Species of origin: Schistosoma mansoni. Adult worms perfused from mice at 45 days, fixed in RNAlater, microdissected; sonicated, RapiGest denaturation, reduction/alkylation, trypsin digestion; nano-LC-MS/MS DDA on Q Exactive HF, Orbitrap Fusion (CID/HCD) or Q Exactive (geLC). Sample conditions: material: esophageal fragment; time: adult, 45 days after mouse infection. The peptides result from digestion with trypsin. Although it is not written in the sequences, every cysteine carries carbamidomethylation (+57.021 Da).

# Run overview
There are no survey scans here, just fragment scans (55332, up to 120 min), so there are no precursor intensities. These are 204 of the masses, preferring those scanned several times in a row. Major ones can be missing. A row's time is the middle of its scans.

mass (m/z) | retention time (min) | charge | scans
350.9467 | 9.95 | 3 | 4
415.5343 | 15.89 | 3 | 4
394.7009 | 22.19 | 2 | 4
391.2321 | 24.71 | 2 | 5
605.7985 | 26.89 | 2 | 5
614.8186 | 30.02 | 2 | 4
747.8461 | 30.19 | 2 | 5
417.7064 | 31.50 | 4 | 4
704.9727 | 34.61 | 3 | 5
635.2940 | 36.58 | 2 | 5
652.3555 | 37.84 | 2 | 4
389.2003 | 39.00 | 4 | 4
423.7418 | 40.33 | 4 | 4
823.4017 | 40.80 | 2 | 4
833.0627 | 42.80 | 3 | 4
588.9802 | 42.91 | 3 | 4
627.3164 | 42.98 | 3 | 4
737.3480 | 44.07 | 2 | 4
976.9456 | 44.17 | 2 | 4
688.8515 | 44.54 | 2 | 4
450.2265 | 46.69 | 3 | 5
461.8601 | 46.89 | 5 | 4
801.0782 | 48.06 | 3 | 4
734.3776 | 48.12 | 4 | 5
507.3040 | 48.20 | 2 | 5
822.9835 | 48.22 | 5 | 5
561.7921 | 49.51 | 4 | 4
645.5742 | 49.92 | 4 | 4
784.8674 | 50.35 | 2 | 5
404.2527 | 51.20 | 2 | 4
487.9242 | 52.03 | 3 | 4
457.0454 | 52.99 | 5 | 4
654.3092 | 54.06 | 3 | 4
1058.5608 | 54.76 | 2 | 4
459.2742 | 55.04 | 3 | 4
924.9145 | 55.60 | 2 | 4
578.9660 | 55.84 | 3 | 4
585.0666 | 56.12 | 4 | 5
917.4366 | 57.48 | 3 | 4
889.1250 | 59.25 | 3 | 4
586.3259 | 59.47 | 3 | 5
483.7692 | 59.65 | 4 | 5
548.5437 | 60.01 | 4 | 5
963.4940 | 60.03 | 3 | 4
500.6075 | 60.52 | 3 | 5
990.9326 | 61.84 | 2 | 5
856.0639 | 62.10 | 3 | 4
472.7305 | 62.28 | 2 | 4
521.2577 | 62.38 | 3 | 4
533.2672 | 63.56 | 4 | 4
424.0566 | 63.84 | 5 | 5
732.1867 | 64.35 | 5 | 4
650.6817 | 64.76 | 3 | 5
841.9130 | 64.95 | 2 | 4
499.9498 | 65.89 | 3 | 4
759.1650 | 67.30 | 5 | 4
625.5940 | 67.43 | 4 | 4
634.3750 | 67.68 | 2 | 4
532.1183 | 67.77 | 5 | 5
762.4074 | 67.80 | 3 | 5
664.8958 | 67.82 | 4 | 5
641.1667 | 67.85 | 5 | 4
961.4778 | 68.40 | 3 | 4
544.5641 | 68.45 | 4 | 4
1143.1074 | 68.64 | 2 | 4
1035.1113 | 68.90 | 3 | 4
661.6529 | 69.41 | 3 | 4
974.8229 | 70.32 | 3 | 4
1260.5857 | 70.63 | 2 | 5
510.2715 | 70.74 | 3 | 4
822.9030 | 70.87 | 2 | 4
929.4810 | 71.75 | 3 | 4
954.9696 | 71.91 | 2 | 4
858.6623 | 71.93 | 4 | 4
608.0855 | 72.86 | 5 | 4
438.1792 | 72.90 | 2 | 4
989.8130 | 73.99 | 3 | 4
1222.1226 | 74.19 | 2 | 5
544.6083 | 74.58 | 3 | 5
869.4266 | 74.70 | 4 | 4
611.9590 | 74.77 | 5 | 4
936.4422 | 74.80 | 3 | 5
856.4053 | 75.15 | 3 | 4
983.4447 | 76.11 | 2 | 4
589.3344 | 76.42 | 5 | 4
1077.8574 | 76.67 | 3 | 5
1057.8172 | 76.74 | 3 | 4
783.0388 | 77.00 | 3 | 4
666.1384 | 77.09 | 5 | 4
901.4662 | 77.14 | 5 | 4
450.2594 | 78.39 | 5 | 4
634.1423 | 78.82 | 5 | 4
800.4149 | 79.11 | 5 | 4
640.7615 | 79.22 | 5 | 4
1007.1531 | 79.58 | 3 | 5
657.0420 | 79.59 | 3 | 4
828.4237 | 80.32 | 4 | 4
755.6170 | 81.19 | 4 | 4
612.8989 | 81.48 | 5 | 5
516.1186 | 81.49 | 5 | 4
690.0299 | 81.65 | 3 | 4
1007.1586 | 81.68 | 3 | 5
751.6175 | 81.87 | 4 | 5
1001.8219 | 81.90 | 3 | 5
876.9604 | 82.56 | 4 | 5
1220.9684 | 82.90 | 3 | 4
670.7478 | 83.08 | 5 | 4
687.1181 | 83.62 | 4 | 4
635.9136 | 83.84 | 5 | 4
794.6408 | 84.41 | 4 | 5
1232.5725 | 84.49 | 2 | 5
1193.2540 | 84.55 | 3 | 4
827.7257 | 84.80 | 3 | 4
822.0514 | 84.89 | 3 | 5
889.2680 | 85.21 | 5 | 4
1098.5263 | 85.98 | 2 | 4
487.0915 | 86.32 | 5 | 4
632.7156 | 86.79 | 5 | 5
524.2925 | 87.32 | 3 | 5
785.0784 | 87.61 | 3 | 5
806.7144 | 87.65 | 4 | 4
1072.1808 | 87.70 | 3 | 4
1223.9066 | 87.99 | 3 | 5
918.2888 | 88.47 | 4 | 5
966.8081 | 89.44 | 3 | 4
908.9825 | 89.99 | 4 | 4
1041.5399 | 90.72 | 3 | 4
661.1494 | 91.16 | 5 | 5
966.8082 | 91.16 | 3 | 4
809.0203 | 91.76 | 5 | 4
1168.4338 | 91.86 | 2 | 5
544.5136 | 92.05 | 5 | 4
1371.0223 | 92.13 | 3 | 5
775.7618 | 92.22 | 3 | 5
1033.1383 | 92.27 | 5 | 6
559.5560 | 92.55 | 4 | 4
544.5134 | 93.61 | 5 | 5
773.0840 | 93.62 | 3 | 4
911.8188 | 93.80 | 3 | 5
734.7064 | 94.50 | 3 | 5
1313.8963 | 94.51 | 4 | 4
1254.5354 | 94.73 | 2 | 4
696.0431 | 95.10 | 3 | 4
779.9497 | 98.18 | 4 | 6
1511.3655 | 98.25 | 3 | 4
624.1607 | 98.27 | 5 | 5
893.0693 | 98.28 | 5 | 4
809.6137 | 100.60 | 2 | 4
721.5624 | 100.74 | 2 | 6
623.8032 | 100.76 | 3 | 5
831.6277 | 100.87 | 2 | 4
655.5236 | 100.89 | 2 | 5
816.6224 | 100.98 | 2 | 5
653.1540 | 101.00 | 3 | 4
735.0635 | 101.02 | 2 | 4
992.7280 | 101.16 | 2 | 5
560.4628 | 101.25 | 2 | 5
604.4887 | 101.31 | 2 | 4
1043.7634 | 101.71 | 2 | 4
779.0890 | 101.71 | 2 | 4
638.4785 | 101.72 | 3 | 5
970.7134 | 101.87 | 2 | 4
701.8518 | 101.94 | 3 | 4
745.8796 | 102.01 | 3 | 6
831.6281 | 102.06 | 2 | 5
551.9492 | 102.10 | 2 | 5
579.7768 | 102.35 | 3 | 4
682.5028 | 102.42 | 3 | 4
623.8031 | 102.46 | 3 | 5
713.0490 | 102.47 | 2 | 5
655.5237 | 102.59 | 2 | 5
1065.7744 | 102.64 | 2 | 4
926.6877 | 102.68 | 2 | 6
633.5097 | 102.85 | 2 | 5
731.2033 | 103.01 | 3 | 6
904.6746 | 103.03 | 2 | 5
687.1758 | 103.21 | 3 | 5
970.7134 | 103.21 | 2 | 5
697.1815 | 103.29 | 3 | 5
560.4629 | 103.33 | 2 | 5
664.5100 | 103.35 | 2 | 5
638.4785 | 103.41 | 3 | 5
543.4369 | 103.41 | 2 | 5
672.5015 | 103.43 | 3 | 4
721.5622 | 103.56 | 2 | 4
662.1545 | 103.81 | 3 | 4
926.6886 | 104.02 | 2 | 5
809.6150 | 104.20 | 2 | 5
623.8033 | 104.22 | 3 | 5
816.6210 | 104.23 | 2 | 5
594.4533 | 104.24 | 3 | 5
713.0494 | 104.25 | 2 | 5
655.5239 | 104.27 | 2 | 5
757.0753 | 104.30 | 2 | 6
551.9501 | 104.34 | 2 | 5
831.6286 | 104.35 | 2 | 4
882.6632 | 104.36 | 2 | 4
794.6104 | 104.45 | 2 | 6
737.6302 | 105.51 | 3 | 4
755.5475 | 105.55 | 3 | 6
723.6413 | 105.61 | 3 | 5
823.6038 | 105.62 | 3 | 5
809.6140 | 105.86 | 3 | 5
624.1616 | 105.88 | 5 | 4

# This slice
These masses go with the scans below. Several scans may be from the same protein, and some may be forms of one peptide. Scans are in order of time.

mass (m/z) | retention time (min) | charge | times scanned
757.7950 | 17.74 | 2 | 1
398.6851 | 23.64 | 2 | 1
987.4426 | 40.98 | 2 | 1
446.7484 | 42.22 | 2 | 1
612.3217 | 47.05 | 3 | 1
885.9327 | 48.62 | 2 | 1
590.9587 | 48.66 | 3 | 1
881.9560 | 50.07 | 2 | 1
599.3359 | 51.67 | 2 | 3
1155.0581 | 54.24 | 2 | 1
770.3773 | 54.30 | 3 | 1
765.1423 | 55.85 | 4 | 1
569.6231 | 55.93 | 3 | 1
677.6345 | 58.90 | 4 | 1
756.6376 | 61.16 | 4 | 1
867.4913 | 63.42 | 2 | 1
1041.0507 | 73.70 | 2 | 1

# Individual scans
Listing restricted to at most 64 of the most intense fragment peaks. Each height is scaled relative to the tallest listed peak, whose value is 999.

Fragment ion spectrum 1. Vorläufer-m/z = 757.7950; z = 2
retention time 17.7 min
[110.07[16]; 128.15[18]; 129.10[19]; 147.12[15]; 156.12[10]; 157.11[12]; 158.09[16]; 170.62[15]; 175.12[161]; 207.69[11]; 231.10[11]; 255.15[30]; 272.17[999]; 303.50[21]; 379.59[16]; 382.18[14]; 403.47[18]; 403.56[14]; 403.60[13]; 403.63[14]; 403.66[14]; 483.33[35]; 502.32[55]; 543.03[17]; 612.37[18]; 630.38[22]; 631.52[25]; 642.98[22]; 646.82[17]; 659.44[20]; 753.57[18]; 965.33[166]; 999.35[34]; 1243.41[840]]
Peak assignments:
ion	m/z
y1	175.12
y2	272.17
b8	999.35
b10	1243.41
y1-H2O	157.11
y1-NH3	158.09
y2-NH3	255.15
Putative IDs: {"YDCSDRSDEDPR": "probable"}

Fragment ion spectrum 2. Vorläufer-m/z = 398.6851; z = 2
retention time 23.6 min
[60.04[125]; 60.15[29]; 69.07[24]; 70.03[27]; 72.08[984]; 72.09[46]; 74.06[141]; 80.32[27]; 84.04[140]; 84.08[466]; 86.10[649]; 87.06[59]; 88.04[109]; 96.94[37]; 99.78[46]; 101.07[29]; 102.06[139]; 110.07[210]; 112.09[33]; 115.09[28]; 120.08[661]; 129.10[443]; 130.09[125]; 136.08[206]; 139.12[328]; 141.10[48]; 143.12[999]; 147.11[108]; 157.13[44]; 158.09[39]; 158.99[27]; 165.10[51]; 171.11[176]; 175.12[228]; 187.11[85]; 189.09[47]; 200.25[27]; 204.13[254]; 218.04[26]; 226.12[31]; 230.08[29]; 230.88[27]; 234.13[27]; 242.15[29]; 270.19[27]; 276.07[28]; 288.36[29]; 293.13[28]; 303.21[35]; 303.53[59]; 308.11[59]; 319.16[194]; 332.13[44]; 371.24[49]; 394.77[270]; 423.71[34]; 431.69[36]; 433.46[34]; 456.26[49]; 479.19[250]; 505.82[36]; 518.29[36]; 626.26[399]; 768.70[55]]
Peak assignments:
ion	m/z
y1	147.11
y2	204.13
y3	319.16
y4	479.19
y5	626.26
b2	171.11
y1-H2O	129.10
y1-NH3	130.09
y2-NH3	187.11
a2	143.12
int CD	276.07
int FC	308.11
V immonium	72.08
K-NH3 immonium	84.08
D immonium	88.04
F immonium	120.08
Putative IDs: {"AVFCDGK": "secure"}

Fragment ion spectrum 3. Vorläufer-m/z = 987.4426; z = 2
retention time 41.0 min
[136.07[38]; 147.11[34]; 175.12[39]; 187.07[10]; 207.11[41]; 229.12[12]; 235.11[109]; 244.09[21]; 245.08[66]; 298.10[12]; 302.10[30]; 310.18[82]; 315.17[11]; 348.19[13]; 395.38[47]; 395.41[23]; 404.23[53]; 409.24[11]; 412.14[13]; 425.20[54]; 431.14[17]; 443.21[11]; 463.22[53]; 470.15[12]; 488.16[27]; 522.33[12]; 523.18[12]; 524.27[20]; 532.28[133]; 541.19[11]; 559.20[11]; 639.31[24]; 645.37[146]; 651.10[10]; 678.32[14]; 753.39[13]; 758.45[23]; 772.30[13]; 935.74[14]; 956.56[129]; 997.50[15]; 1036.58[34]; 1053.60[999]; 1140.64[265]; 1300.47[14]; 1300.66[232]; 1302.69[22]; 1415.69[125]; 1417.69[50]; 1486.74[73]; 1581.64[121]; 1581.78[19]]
Peak assignments:
ion	m/z
y1	175.12
y3	404.23
y4	532.28
y5	645.37
y6	758.45
y8	956.56
y9	1053.60
y10	1140.64
y11	1300.66
y12	1415.69
y13	1486.74
b3	244.09
b5	488.16
b6	559.20
y9-NH3	1036.58
b5-H2O	470.15
b6-H2O	541.19
int GE	187.07
int ED	245.08
int GED	302.10
int PPTI	409.24
int GEDE	431.14
int PPTII	522.33
Putative IDs: {"GGEDEADCSPPTIIQTQR": "probable"}

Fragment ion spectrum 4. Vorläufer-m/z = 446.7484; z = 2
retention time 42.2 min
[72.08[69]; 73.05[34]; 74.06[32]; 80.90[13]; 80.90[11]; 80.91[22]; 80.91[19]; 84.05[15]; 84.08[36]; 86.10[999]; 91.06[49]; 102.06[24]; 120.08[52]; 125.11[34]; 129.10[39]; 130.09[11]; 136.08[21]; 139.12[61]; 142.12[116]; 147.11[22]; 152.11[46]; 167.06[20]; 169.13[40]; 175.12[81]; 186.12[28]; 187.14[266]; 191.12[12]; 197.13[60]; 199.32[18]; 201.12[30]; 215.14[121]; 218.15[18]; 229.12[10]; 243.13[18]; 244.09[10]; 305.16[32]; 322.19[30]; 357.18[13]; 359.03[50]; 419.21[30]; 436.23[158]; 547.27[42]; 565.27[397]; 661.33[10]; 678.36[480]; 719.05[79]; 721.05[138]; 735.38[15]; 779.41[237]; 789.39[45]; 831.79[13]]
Peak assignments:
ion	m/z
y1	175.12
y2	322.19
y3	436.23
y4	565.27
y5	678.36
y6	779.41
b2	215.14
y2-NH3	305.16
y3-NH3	419.21
y4-H2O	547.27
y5-NH3	661.33
b2-H2O	197.13
a2	187.14
int IE	243.13
int EN	244.09
int IEN	357.18
T immonium	74.06
E-H2O immonium	84.05
L/I immonium	86.10
E immonium	102.06
F immonium	120.08
Putative IDs: {"LTIENFR": "secure"}

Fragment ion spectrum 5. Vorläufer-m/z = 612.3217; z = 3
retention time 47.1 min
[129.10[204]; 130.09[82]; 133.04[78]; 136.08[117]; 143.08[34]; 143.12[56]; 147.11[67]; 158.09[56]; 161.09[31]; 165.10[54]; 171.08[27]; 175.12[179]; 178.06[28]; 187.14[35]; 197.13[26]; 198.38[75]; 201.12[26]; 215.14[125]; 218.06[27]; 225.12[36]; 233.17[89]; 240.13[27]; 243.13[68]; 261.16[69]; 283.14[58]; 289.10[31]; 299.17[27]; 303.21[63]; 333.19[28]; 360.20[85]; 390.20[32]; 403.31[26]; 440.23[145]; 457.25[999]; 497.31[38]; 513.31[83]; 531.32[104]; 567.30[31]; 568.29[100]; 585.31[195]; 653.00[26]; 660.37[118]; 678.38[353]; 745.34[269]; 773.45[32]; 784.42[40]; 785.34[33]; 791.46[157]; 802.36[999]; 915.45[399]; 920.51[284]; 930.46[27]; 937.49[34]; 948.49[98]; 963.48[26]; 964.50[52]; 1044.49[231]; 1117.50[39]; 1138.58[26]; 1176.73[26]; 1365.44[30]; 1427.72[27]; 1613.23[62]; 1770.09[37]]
Peak assignments:
ion	m/z
y1	175.12
y3	360.20
y4	457.25
y5	585.31
y6	745.34
y7	802.36
y8	915.45
y9	1044.49
b5	531.32
b6	678.38
b7	791.46
b8	920.51
y1-NH3	158.09
y4-NH3	440.23
y5-NH3	568.29
y7-NH3	785.34
b3-H2O	299.17
b5-H2O	513.31
b6-H2O	660.37
b7-H2O	773.45
int TI-CO	187.14
int TI-H2O	197.13
int TI	215.14
int GC	218.06
int IE-H2O	225.12
int IF-CO	233.17
int IE	243.13
int IF	261.16
int QPG	283.14
int CQ	289.10
int FIE	390.20
C(cam) immonium	133.04
Putative IDs: {"KTSTIFIELGCQPGQR": "secure"}

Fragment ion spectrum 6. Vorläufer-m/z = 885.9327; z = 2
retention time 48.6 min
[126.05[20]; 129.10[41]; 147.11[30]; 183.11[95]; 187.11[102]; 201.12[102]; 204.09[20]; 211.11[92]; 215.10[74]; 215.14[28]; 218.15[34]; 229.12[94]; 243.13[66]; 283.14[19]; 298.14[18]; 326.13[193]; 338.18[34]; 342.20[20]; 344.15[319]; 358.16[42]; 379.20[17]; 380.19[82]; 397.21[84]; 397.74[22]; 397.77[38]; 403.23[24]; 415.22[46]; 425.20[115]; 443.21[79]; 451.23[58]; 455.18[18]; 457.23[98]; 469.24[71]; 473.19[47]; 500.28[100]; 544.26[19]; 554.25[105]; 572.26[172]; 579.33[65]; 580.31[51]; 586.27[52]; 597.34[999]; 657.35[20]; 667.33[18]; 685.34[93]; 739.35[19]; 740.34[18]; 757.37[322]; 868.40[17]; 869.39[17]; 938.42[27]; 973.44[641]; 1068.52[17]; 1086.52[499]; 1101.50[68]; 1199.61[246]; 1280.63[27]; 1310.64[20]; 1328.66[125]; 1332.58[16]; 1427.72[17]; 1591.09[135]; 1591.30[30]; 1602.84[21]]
Peak assignments:
ion	m/z
y1	147.11
y2	218.15
y4	403.23
y5	500.28
y6	597.34
y7	757.37
y9	973.44
y10	1086.52
y11	1199.61
y12	1328.66
y13	1427.72
b2	229.12
b3	344.15
b4	443.21
b5	572.26
b6	685.34
y1-H2O	129.10
y6-NH3	580.31
y7-NH3	740.34
y8-H2O	868.40
y8-NH3	869.39
y10-H2O	1068.52
y12-H2O	1310.64
b2-H2O	211.11
b3-H2O	326.13
b4-H2O	425.20
b5-H2O	554.25
b6-H2O	667.33
a2	201.12
a4	415.22
a5	544.26
a6	657.35
int VD-CO	187.11
int VD	215.10
int EI-CO	215.14
int EI	243.13
int PGQ	283.14
int VEI	342.20
int PPGQ	380.19
int PPGQA	451.23
int DVEI	457.23
Putative IDs: {"EVDVEIISECPPGQAK": "secure"}

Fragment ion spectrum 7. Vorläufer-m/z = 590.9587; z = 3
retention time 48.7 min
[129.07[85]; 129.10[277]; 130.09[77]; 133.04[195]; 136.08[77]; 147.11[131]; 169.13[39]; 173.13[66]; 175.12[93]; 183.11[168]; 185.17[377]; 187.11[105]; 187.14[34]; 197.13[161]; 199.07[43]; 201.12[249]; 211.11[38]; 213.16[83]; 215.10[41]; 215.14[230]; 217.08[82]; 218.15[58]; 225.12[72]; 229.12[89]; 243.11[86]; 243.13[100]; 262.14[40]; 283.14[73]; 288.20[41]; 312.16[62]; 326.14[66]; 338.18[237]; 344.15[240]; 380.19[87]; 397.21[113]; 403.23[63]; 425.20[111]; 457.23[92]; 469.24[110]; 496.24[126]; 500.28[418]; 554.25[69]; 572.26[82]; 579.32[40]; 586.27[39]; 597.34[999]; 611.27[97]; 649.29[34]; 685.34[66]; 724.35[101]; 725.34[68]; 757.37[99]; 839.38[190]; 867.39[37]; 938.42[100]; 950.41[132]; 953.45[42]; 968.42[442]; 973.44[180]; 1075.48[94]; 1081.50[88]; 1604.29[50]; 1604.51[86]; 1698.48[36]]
The same neutral mass as scan 6, in a different charge state and at about the same time. Recurring here: scan 6's b6, y1, y2, y4, y5, y6, y7 and y9.
Peak assignments:
ion	m/z
y1	147.11
y2	218.15
y4	403.23
y5	500.28
y6	597.34
y7	757.37
y9	973.44
b2	229.12
b3	344.15
b5	572.26
b6	685.34
y1-H2O	129.10
y1-NH3	130.09
b2-H2O	211.11
b3-H2O	326.14
b4-H2O	425.20
b5-H2O	554.25
a2	201.12
int PGQ	283.14
int PPGQ	380.19
int DVEI	457.23
C(cam) immonium	133.04
Putative IDs: {"EVDVEIISECPPGQAK": "secure"}

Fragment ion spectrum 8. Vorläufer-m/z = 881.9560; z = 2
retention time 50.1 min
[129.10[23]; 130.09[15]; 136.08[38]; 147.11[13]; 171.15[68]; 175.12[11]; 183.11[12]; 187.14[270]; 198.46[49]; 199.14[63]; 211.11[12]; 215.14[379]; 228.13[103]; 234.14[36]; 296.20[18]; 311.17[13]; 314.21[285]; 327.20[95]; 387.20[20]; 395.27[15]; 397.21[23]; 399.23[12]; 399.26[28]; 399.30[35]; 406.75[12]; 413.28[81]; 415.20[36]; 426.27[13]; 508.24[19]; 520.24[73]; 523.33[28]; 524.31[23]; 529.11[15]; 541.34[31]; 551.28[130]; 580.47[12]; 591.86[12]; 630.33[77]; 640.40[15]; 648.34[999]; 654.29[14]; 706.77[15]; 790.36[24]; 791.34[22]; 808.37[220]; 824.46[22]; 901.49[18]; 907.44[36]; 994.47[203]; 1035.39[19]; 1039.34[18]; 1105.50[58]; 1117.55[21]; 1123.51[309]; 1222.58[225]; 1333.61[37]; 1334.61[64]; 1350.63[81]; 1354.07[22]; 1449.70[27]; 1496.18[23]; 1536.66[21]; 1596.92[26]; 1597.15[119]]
Peak assignments:
ion	m/z
y1	147.11
y2	234.14
y3	397.21
y5	551.28
y6	648.34
y7	808.37
y8	907.44
y9	994.47
y10	1123.51
y11	1222.58
y12	1350.63
y13	1449.70
b2	215.14
b3	314.21
b4	413.28
b5	541.34
b6	640.40
y1-H2O	129.10
y1-NH3	130.09
y6-H2O	630.33
y7-H2O	790.36
y7-NH3	791.34
y10-H2O	1105.50
y12-NH3	1333.61
b3-H2O	296.20
b4-H2O	395.27
b5-H2O	523.33
b5-NH3	524.31
a2	187.14
int VV-CO	171.15
int VV	199.14
int VQ	228.13
int VVQ	327.20
int PPGY	415.20
int VVQV	426.27
Y immonium	136.08
Putative IDs: {"TIVVQVESVCPPGYSK": "secure"}

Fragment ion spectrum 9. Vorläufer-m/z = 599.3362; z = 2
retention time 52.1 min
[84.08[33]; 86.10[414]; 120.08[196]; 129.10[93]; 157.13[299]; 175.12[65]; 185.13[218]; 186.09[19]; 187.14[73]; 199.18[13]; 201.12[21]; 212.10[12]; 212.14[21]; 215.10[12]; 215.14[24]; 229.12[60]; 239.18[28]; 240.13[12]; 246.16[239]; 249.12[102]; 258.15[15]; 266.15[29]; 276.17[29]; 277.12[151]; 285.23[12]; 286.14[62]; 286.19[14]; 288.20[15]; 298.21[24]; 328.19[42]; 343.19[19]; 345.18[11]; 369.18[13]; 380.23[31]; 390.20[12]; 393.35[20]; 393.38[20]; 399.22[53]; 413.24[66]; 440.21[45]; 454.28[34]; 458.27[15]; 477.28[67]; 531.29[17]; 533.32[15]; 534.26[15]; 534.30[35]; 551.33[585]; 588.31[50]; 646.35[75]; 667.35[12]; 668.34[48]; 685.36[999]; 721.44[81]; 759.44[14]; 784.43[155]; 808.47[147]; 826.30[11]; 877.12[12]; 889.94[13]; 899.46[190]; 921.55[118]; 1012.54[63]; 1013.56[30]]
Peak assignments:
ion	m/z
y1	175.12
y2	246.16
y5	531.29
y6	588.31
y7	685.36
y7++	343.19
y8	784.43
y9	899.46
y10	1012.54
b2	185.13
b3	298.21
b4	413.24
y7-H2O	667.35
y7-NH3	668.34
a2	157.13
int ID-CO	201.12
int PGG	212.10
int DV	215.10
int ID	229.12
int GLD	286.14
int IDV	328.19
int DVPG	369.18
int PGGLD	440.21
L/I immonium	86.10
Putative IDs: {"AIIDVPGGLDAR via the M+1 peak": "secure"}

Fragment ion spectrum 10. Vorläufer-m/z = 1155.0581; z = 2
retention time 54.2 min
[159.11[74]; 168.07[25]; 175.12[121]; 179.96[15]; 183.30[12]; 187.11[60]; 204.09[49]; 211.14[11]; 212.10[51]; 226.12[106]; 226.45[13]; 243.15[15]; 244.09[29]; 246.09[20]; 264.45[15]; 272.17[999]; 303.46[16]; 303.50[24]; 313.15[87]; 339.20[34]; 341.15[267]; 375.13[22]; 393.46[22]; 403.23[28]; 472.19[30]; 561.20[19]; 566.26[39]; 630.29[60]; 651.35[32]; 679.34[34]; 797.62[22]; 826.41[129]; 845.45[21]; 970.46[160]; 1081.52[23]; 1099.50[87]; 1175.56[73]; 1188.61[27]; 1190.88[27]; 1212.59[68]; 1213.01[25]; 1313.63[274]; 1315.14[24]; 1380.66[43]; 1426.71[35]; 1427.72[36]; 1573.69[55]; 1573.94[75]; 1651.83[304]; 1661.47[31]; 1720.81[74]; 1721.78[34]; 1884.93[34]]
Peak assignments:
ion	m/z
y1	175.12
y2	272.17
y5	630.29
y7	826.41
y9	970.46
y10	1099.50
y11	1212.59
y12	1313.63
y13	1426.71
y15	1651.83
b2	187.11
a2	159.11
int PGG	212.10
int PQ	226.12
int EN	244.09
int PQI	339.20
int PGGE	341.15
int PGGEPQ	566.26
y13 M+1	1427.72
Putative IDs: {"SVMPGGEPQITLEGSPVENDPR": "secure"}

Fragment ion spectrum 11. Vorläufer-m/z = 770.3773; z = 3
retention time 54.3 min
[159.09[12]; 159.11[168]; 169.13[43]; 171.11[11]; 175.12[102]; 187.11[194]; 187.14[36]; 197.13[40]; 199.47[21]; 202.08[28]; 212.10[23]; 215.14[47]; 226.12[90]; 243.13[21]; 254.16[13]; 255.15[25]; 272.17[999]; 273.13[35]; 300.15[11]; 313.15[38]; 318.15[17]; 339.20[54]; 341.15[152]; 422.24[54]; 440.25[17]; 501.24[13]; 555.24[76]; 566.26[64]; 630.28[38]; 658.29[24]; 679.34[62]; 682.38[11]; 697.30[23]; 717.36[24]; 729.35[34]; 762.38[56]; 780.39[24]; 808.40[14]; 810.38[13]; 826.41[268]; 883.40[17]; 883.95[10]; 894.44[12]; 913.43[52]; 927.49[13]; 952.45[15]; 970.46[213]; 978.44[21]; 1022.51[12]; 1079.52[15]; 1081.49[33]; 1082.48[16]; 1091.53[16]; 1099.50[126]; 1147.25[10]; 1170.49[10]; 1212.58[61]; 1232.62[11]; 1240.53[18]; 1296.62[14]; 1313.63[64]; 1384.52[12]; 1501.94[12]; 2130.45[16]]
The same neutral mass as scan 10, in a different charge state and at about the same time. Shared peaks include scan 10's y1, y2, y5, y7, y9, y10, y11 and y12.
Peak assignments:
ion	m/z
y1	175.12
y2	272.17
y4	501.24
y5	630.28
y6	729.35
y7	826.41
y8	913.43
y9	970.46
y10	1099.50
y11	1212.58
y12	1313.63
b2	187.11
b3	318.15
b7	658.29
b9	883.40
y2-H2O	254.16
y2-NH3	255.15
y7-H2O	808.40
y9-H2O	952.45
y10-H2O	1081.49
y10-NH3	1082.48
y12-NH3	1296.62
b11-H2O	1079.52
a2	159.11
int PV-CO	169.13
int IT-CO	187.14
int PV	197.13
int PGG	212.10
int IT	215.14
int PQ	226.12
int LE	243.13
int LEG	300.15
int PQI	339.20
int PGGE	341.15
int PQIT	440.25
int PVEND	555.24
int PGGEPQ	566.26
int PQITLE	682.38
Putative IDs: {"SVMPGGEPQITLEGSPVENDPR": "secure"}

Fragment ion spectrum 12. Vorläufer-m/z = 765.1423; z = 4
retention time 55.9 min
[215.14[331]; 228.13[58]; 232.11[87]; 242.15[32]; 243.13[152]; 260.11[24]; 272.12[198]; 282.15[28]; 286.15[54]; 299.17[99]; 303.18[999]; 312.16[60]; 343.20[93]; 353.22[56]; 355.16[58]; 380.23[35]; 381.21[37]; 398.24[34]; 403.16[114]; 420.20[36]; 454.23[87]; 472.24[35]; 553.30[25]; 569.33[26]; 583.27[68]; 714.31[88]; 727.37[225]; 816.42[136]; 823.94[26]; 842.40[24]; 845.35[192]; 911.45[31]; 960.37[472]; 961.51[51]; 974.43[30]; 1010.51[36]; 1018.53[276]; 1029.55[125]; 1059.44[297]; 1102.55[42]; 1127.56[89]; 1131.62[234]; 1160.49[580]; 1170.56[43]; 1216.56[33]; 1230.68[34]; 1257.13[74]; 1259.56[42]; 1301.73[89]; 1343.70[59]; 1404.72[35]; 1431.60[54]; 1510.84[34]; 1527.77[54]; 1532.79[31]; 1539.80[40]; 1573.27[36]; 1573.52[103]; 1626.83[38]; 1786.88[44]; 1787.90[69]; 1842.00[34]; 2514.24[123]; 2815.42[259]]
Peak assignments:
ion	m/z
y2	303.18
y7	816.42
y9	1029.55
y12	1404.72
y13	1532.79
y16	1842.00
y25	2815.42
b2	243.13
b3	403.16
b11	1216.56
y2-NH3	286.15
a2	215.14
Putative IDs: {"LECVTDRPGTSPVLQFIDGRPITSDQR": "probable"}
Further peaks fit a co-eluting peptide: VGDVTVDMMYGGMR (2+), giving b3 272.12, y4 420.20, b5 472.24, y5 583.27, y6 714.31, y7 845.35, y8 960.37, y9 1059.44, y10 1160.49, y11 1259.56, y13 1431.60

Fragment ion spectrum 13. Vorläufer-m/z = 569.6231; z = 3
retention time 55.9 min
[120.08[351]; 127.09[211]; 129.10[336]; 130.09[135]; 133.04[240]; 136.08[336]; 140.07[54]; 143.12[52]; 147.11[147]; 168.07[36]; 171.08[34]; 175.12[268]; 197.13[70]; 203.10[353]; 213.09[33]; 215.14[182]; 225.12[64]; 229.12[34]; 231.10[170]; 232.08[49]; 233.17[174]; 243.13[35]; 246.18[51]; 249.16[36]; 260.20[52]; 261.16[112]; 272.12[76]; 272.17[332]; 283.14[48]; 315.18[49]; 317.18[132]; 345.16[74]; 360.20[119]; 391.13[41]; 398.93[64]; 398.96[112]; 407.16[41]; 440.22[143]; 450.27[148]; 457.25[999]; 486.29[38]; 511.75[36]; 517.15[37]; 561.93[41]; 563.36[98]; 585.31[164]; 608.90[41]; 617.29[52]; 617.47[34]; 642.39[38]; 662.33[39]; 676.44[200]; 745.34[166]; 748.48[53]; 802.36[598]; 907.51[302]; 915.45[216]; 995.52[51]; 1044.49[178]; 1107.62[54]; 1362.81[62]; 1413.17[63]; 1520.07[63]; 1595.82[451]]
Compared with scan 5, the neutral mass is about 128.10 Da lighter. Recurring here: scan 5's y1, y3, y4, y5, y6, y7, y8 and y9.
Peak assignments:
ion	m/z
y1	175.12
y3	360.20
y4	457.25
y5	585.31
y6	745.34
y7	802.36
y8	915.45
y9	1044.49
y4-NH3	440.22
b2-H2O	171.08
b3-H2O	272.12
int QPG	283.14
F immonium	120.08
C(cam) immonium	133.04
Putative IDs: {"TSTIFIELGCQPGQR": "secure"}
Further peaks fit a co-eluting peptide: TECALLGFVK (2+), giving y1 147.11, b2 231.10, y2 246.18, b3 391.13, y4 450.27, y5 563.36, y6 676.44, y8 907.51

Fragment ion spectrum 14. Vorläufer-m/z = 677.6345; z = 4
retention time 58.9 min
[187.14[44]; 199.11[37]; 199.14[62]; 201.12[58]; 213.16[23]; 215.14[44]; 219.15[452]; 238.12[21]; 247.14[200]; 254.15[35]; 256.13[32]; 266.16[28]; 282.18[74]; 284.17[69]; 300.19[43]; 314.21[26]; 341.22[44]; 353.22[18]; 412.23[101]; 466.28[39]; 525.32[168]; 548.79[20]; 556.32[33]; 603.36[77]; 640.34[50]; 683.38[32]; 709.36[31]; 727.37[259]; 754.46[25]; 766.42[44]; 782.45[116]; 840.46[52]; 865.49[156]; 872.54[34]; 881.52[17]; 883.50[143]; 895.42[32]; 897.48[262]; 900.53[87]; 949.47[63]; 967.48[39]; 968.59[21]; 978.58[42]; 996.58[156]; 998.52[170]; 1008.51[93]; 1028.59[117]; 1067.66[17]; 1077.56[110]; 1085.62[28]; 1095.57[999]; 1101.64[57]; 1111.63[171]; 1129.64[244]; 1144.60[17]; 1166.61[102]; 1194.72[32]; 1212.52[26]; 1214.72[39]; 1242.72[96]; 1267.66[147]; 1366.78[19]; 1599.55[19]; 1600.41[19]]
Peak assignments:
ion	m/z
y2	284.17
y4	412.23
y5	525.32
y6	640.34
y7	727.37
y8	840.46
y9	897.48
y10	998.52
y11	1095.57
y12	1166.61
y13	1267.66
b2	247.14
b5	603.36
b8	900.53
b9	1028.59
b10	1129.64
b11	1242.72
y2-H2O	266.16
y7-H2O	709.36
y11-H2O	1077.56
b6-NH3	683.38
b8-NH3	883.50
b10-H2O	1111.63
b10-H2O++	556.32
a2	219.15
a8	872.54
a10	1101.64
a11	1214.72
int PT	199.11
int VV	199.14
int VT	201.12
int IV	213.16
int TI	215.14
int PTG-H2O	238.12
int PTG	256.13
int VVT-H2O	282.18
int VVT	300.19
int TIV	314.21
Putative IDs: {"FVVTRPSLQTIVVTAPTGISDIGAHK": "secure"}

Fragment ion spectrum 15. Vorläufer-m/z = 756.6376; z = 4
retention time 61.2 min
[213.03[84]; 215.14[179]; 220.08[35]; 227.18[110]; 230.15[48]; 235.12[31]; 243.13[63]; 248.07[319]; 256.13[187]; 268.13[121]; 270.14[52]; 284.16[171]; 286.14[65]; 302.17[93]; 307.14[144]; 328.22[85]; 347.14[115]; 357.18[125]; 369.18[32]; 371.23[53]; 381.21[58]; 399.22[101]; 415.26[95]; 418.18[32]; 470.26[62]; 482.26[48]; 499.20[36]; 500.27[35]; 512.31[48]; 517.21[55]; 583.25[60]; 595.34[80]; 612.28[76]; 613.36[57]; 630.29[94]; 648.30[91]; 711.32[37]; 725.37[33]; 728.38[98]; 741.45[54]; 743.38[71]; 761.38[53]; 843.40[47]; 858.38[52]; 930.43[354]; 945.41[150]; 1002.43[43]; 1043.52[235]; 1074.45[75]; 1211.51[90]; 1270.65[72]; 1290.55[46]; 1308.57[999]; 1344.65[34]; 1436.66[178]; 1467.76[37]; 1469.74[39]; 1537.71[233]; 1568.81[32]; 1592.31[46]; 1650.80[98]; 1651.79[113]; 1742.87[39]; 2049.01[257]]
Peak assignments:
ion	m/z
y2	307.14
y4	583.25
y5	711.32
y6	858.38
y7	945.41
y8	1074.45
y9	1211.51
y10	1308.57
y11	1436.66
y12	1537.71
y13	1650.80
y17	2049.01
b2	248.07
b3	347.14
b6	648.30
b7	761.38
y3-H2O	418.18
y10-H2O	1290.55
b5-H2O	517.21
b6-H2O	630.29
b7-H2O	743.38
a2	220.08
int TI	215.14
int II	227.18
int TK	230.15
int PH	235.12
int TPS-H2O	268.13
int STI-H2O	284.16
int TPS	286.14
int STI	302.17
int TII	328.22
int ITPS	399.22
int STII	415.26
int PSTIL	512.31
int PSTILT	613.36
y13 M+1	1651.79
Putative IDs: {"SCVSTIIITPSTILTKPHESFQFECK": "secure"}

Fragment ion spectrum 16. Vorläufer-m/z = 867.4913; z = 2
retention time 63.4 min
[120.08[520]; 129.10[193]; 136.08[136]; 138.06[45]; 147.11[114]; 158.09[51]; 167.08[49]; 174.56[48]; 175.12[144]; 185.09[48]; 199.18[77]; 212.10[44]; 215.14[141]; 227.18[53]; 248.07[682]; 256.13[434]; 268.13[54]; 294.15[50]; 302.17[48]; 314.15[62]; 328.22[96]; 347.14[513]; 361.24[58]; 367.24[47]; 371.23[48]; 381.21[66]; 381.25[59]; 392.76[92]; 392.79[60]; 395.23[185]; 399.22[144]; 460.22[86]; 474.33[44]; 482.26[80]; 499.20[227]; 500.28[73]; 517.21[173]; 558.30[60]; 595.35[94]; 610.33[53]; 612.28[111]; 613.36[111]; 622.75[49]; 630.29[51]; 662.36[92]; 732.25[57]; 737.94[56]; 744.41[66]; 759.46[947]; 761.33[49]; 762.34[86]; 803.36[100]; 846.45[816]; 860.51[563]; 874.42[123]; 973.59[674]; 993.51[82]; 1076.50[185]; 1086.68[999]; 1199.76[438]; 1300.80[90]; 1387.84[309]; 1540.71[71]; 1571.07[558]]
Relative to scan 15, the neutral mass is about 1289.55 Da lighter. The peaks in common include that scan's b2 and b3. Shifted by that mass: that scan's y13 to 361.24 (y3 here), y17 to 759.46 (y7 here).
Peak assignments:
ion	m/z
y1	147.11
y3	361.24
y4	474.33
y7	759.46
y8	860.51
y9	973.59
y10	1086.68
y11	1199.76
y12	1300.80
y13	1387.84
b2	248.07
b3	347.14
y1-H2O	129.10
b5-H2O	517.21
b6-H2O	630.29
int PS-H2O	167.08
int PS	185.09
int II-CO	199.18
int TI	215.14
int II	227.18
int STI	302.17
int TII	328.22
int ITPS	399.22
int PSTILT	613.36
Putative IDs: {"SCVSTIIITPSTILTK": "secure"}

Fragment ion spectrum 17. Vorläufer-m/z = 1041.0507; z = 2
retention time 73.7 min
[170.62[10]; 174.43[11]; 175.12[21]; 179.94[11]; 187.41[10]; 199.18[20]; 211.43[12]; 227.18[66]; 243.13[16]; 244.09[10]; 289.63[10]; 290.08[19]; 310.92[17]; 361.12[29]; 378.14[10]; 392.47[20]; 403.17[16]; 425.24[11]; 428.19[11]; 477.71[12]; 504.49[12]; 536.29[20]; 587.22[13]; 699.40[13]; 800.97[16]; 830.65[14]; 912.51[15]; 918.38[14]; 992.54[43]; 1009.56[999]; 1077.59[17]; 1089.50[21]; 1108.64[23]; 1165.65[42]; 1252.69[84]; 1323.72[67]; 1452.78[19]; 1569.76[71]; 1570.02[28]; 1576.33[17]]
Peak assignments:
ion	m/z
y1	175.12
y7	912.51
y8	1009.56
y9	1108.64
y10	1165.65
y11	1252.69
y12	1323.72
y13	1452.78
b2	227.18
y8-NH3	992.54
a2	199.18
int LE	243.13
int EC	290.08
int CEA	361.12
int LEC	403.17
int PPPMI	536.29
Putative IDs: {"LILECEASGVPPPMIIWR": "secure"}

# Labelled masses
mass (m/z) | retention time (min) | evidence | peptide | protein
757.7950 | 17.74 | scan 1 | YDCSDRSDEDPR | Basement membrane-specific heparan sulfate proteoglycan core protein (A0A5K4FGK9)
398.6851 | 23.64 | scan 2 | AVFCDGK | Basement membrane-specific heparan sulfate proteoglycan core protein (A0A5K4FGK9)
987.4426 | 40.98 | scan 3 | GGEDEADCSPPTIIQTQR | Basement membrane-specific heparan sulfate proteoglycan core protein (A0A5K4FGK9)
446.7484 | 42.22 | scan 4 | LTIENFR | Basement membrane-specific heparan sulfate proteoglycan core protein (A0A5K4FGK9)
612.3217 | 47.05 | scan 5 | KTSTIFIELGCQPGQR | Basement membrane-specific heparan sulfate proteoglycan core protein (A0A5K4FGK9)
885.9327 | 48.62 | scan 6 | EVDVEIISECPPGQAK | Basement membrane-specific heparan sulfate proteoglycan core protein (A0A5K4FGK9)
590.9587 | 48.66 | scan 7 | EVDVEIISECPPGQAK | Basement membrane-specific heparan sulfate proteoglycan core protein (A0A5K4FGK9)
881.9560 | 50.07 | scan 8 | TIVVQVESVCPPGYSK | Basement membrane-specific heparan sulfate proteoglycan core protein (A0A5K4FGK9)
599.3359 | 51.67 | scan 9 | AIIDVPGGLDAR via the M+1 peak | Basement membrane-specific heparan sulfate proteoglycan core protein (A0A5K4FGK9)
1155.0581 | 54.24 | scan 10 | SVMPGGEPQITLEGSPVENDPR | Basement membrane-specific heparan sulfate proteoglycan core protein (A0A5K4FGK9)
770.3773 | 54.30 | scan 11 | SVMPGGEPQITLEGSPVENDPR | Basement membrane-specific heparan sulfate proteoglycan core protein (A0A5K4FGK9)
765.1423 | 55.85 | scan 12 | LECVTDRPGTSPVLQFIDGRPITSDQR | Basement membrane-specific heparan sulfate proteoglycan core protein (A0A5K4FGK9)
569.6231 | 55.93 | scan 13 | TSTIFIELGCQPGQR | Basement membrane-specific heparan sulfate proteoglycan core protein (A0A5K4FGK9)
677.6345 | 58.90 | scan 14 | FVVTRPSLQTIVVTAPTGISDIGAHK | Basement membrane-specific heparan sulfate proteoglycan core protein (A0A5K4FGK9)
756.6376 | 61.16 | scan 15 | SCVSTIIITPSTILTKPHESFQFECK | Basement membrane-specific heparan sulfate proteoglycan core protein (A0A5K4FGK9)
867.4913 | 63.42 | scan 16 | SCVSTIIITPSTILTK | Basement membrane-specific heparan sulfate proteoglycan core protein (A0A5K4FGK9)
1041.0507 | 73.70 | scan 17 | LILECEASGVPPPMIIWR | Basement membrane-specific heparan sulfate proteoglycan core protein (A0A5K4FGK9)

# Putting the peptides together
- Scans 1, 2, 3, 4, 5, 6, 7, 8, 9, 10, 11, 12, 13, 14, 15, 16 and 17: 15 peptides of Basement membrane-specific heparan sulfate proteoglycan core protein (A0A5K4FGK9). These scans cover residues 1829-1854, 1866-1881, 1891-1957, 1995-2010, 2066-2092, 2103-2114, 2130-2145, 2260-2277, 2289-2306 and 2336-2342 of its 2371 residues.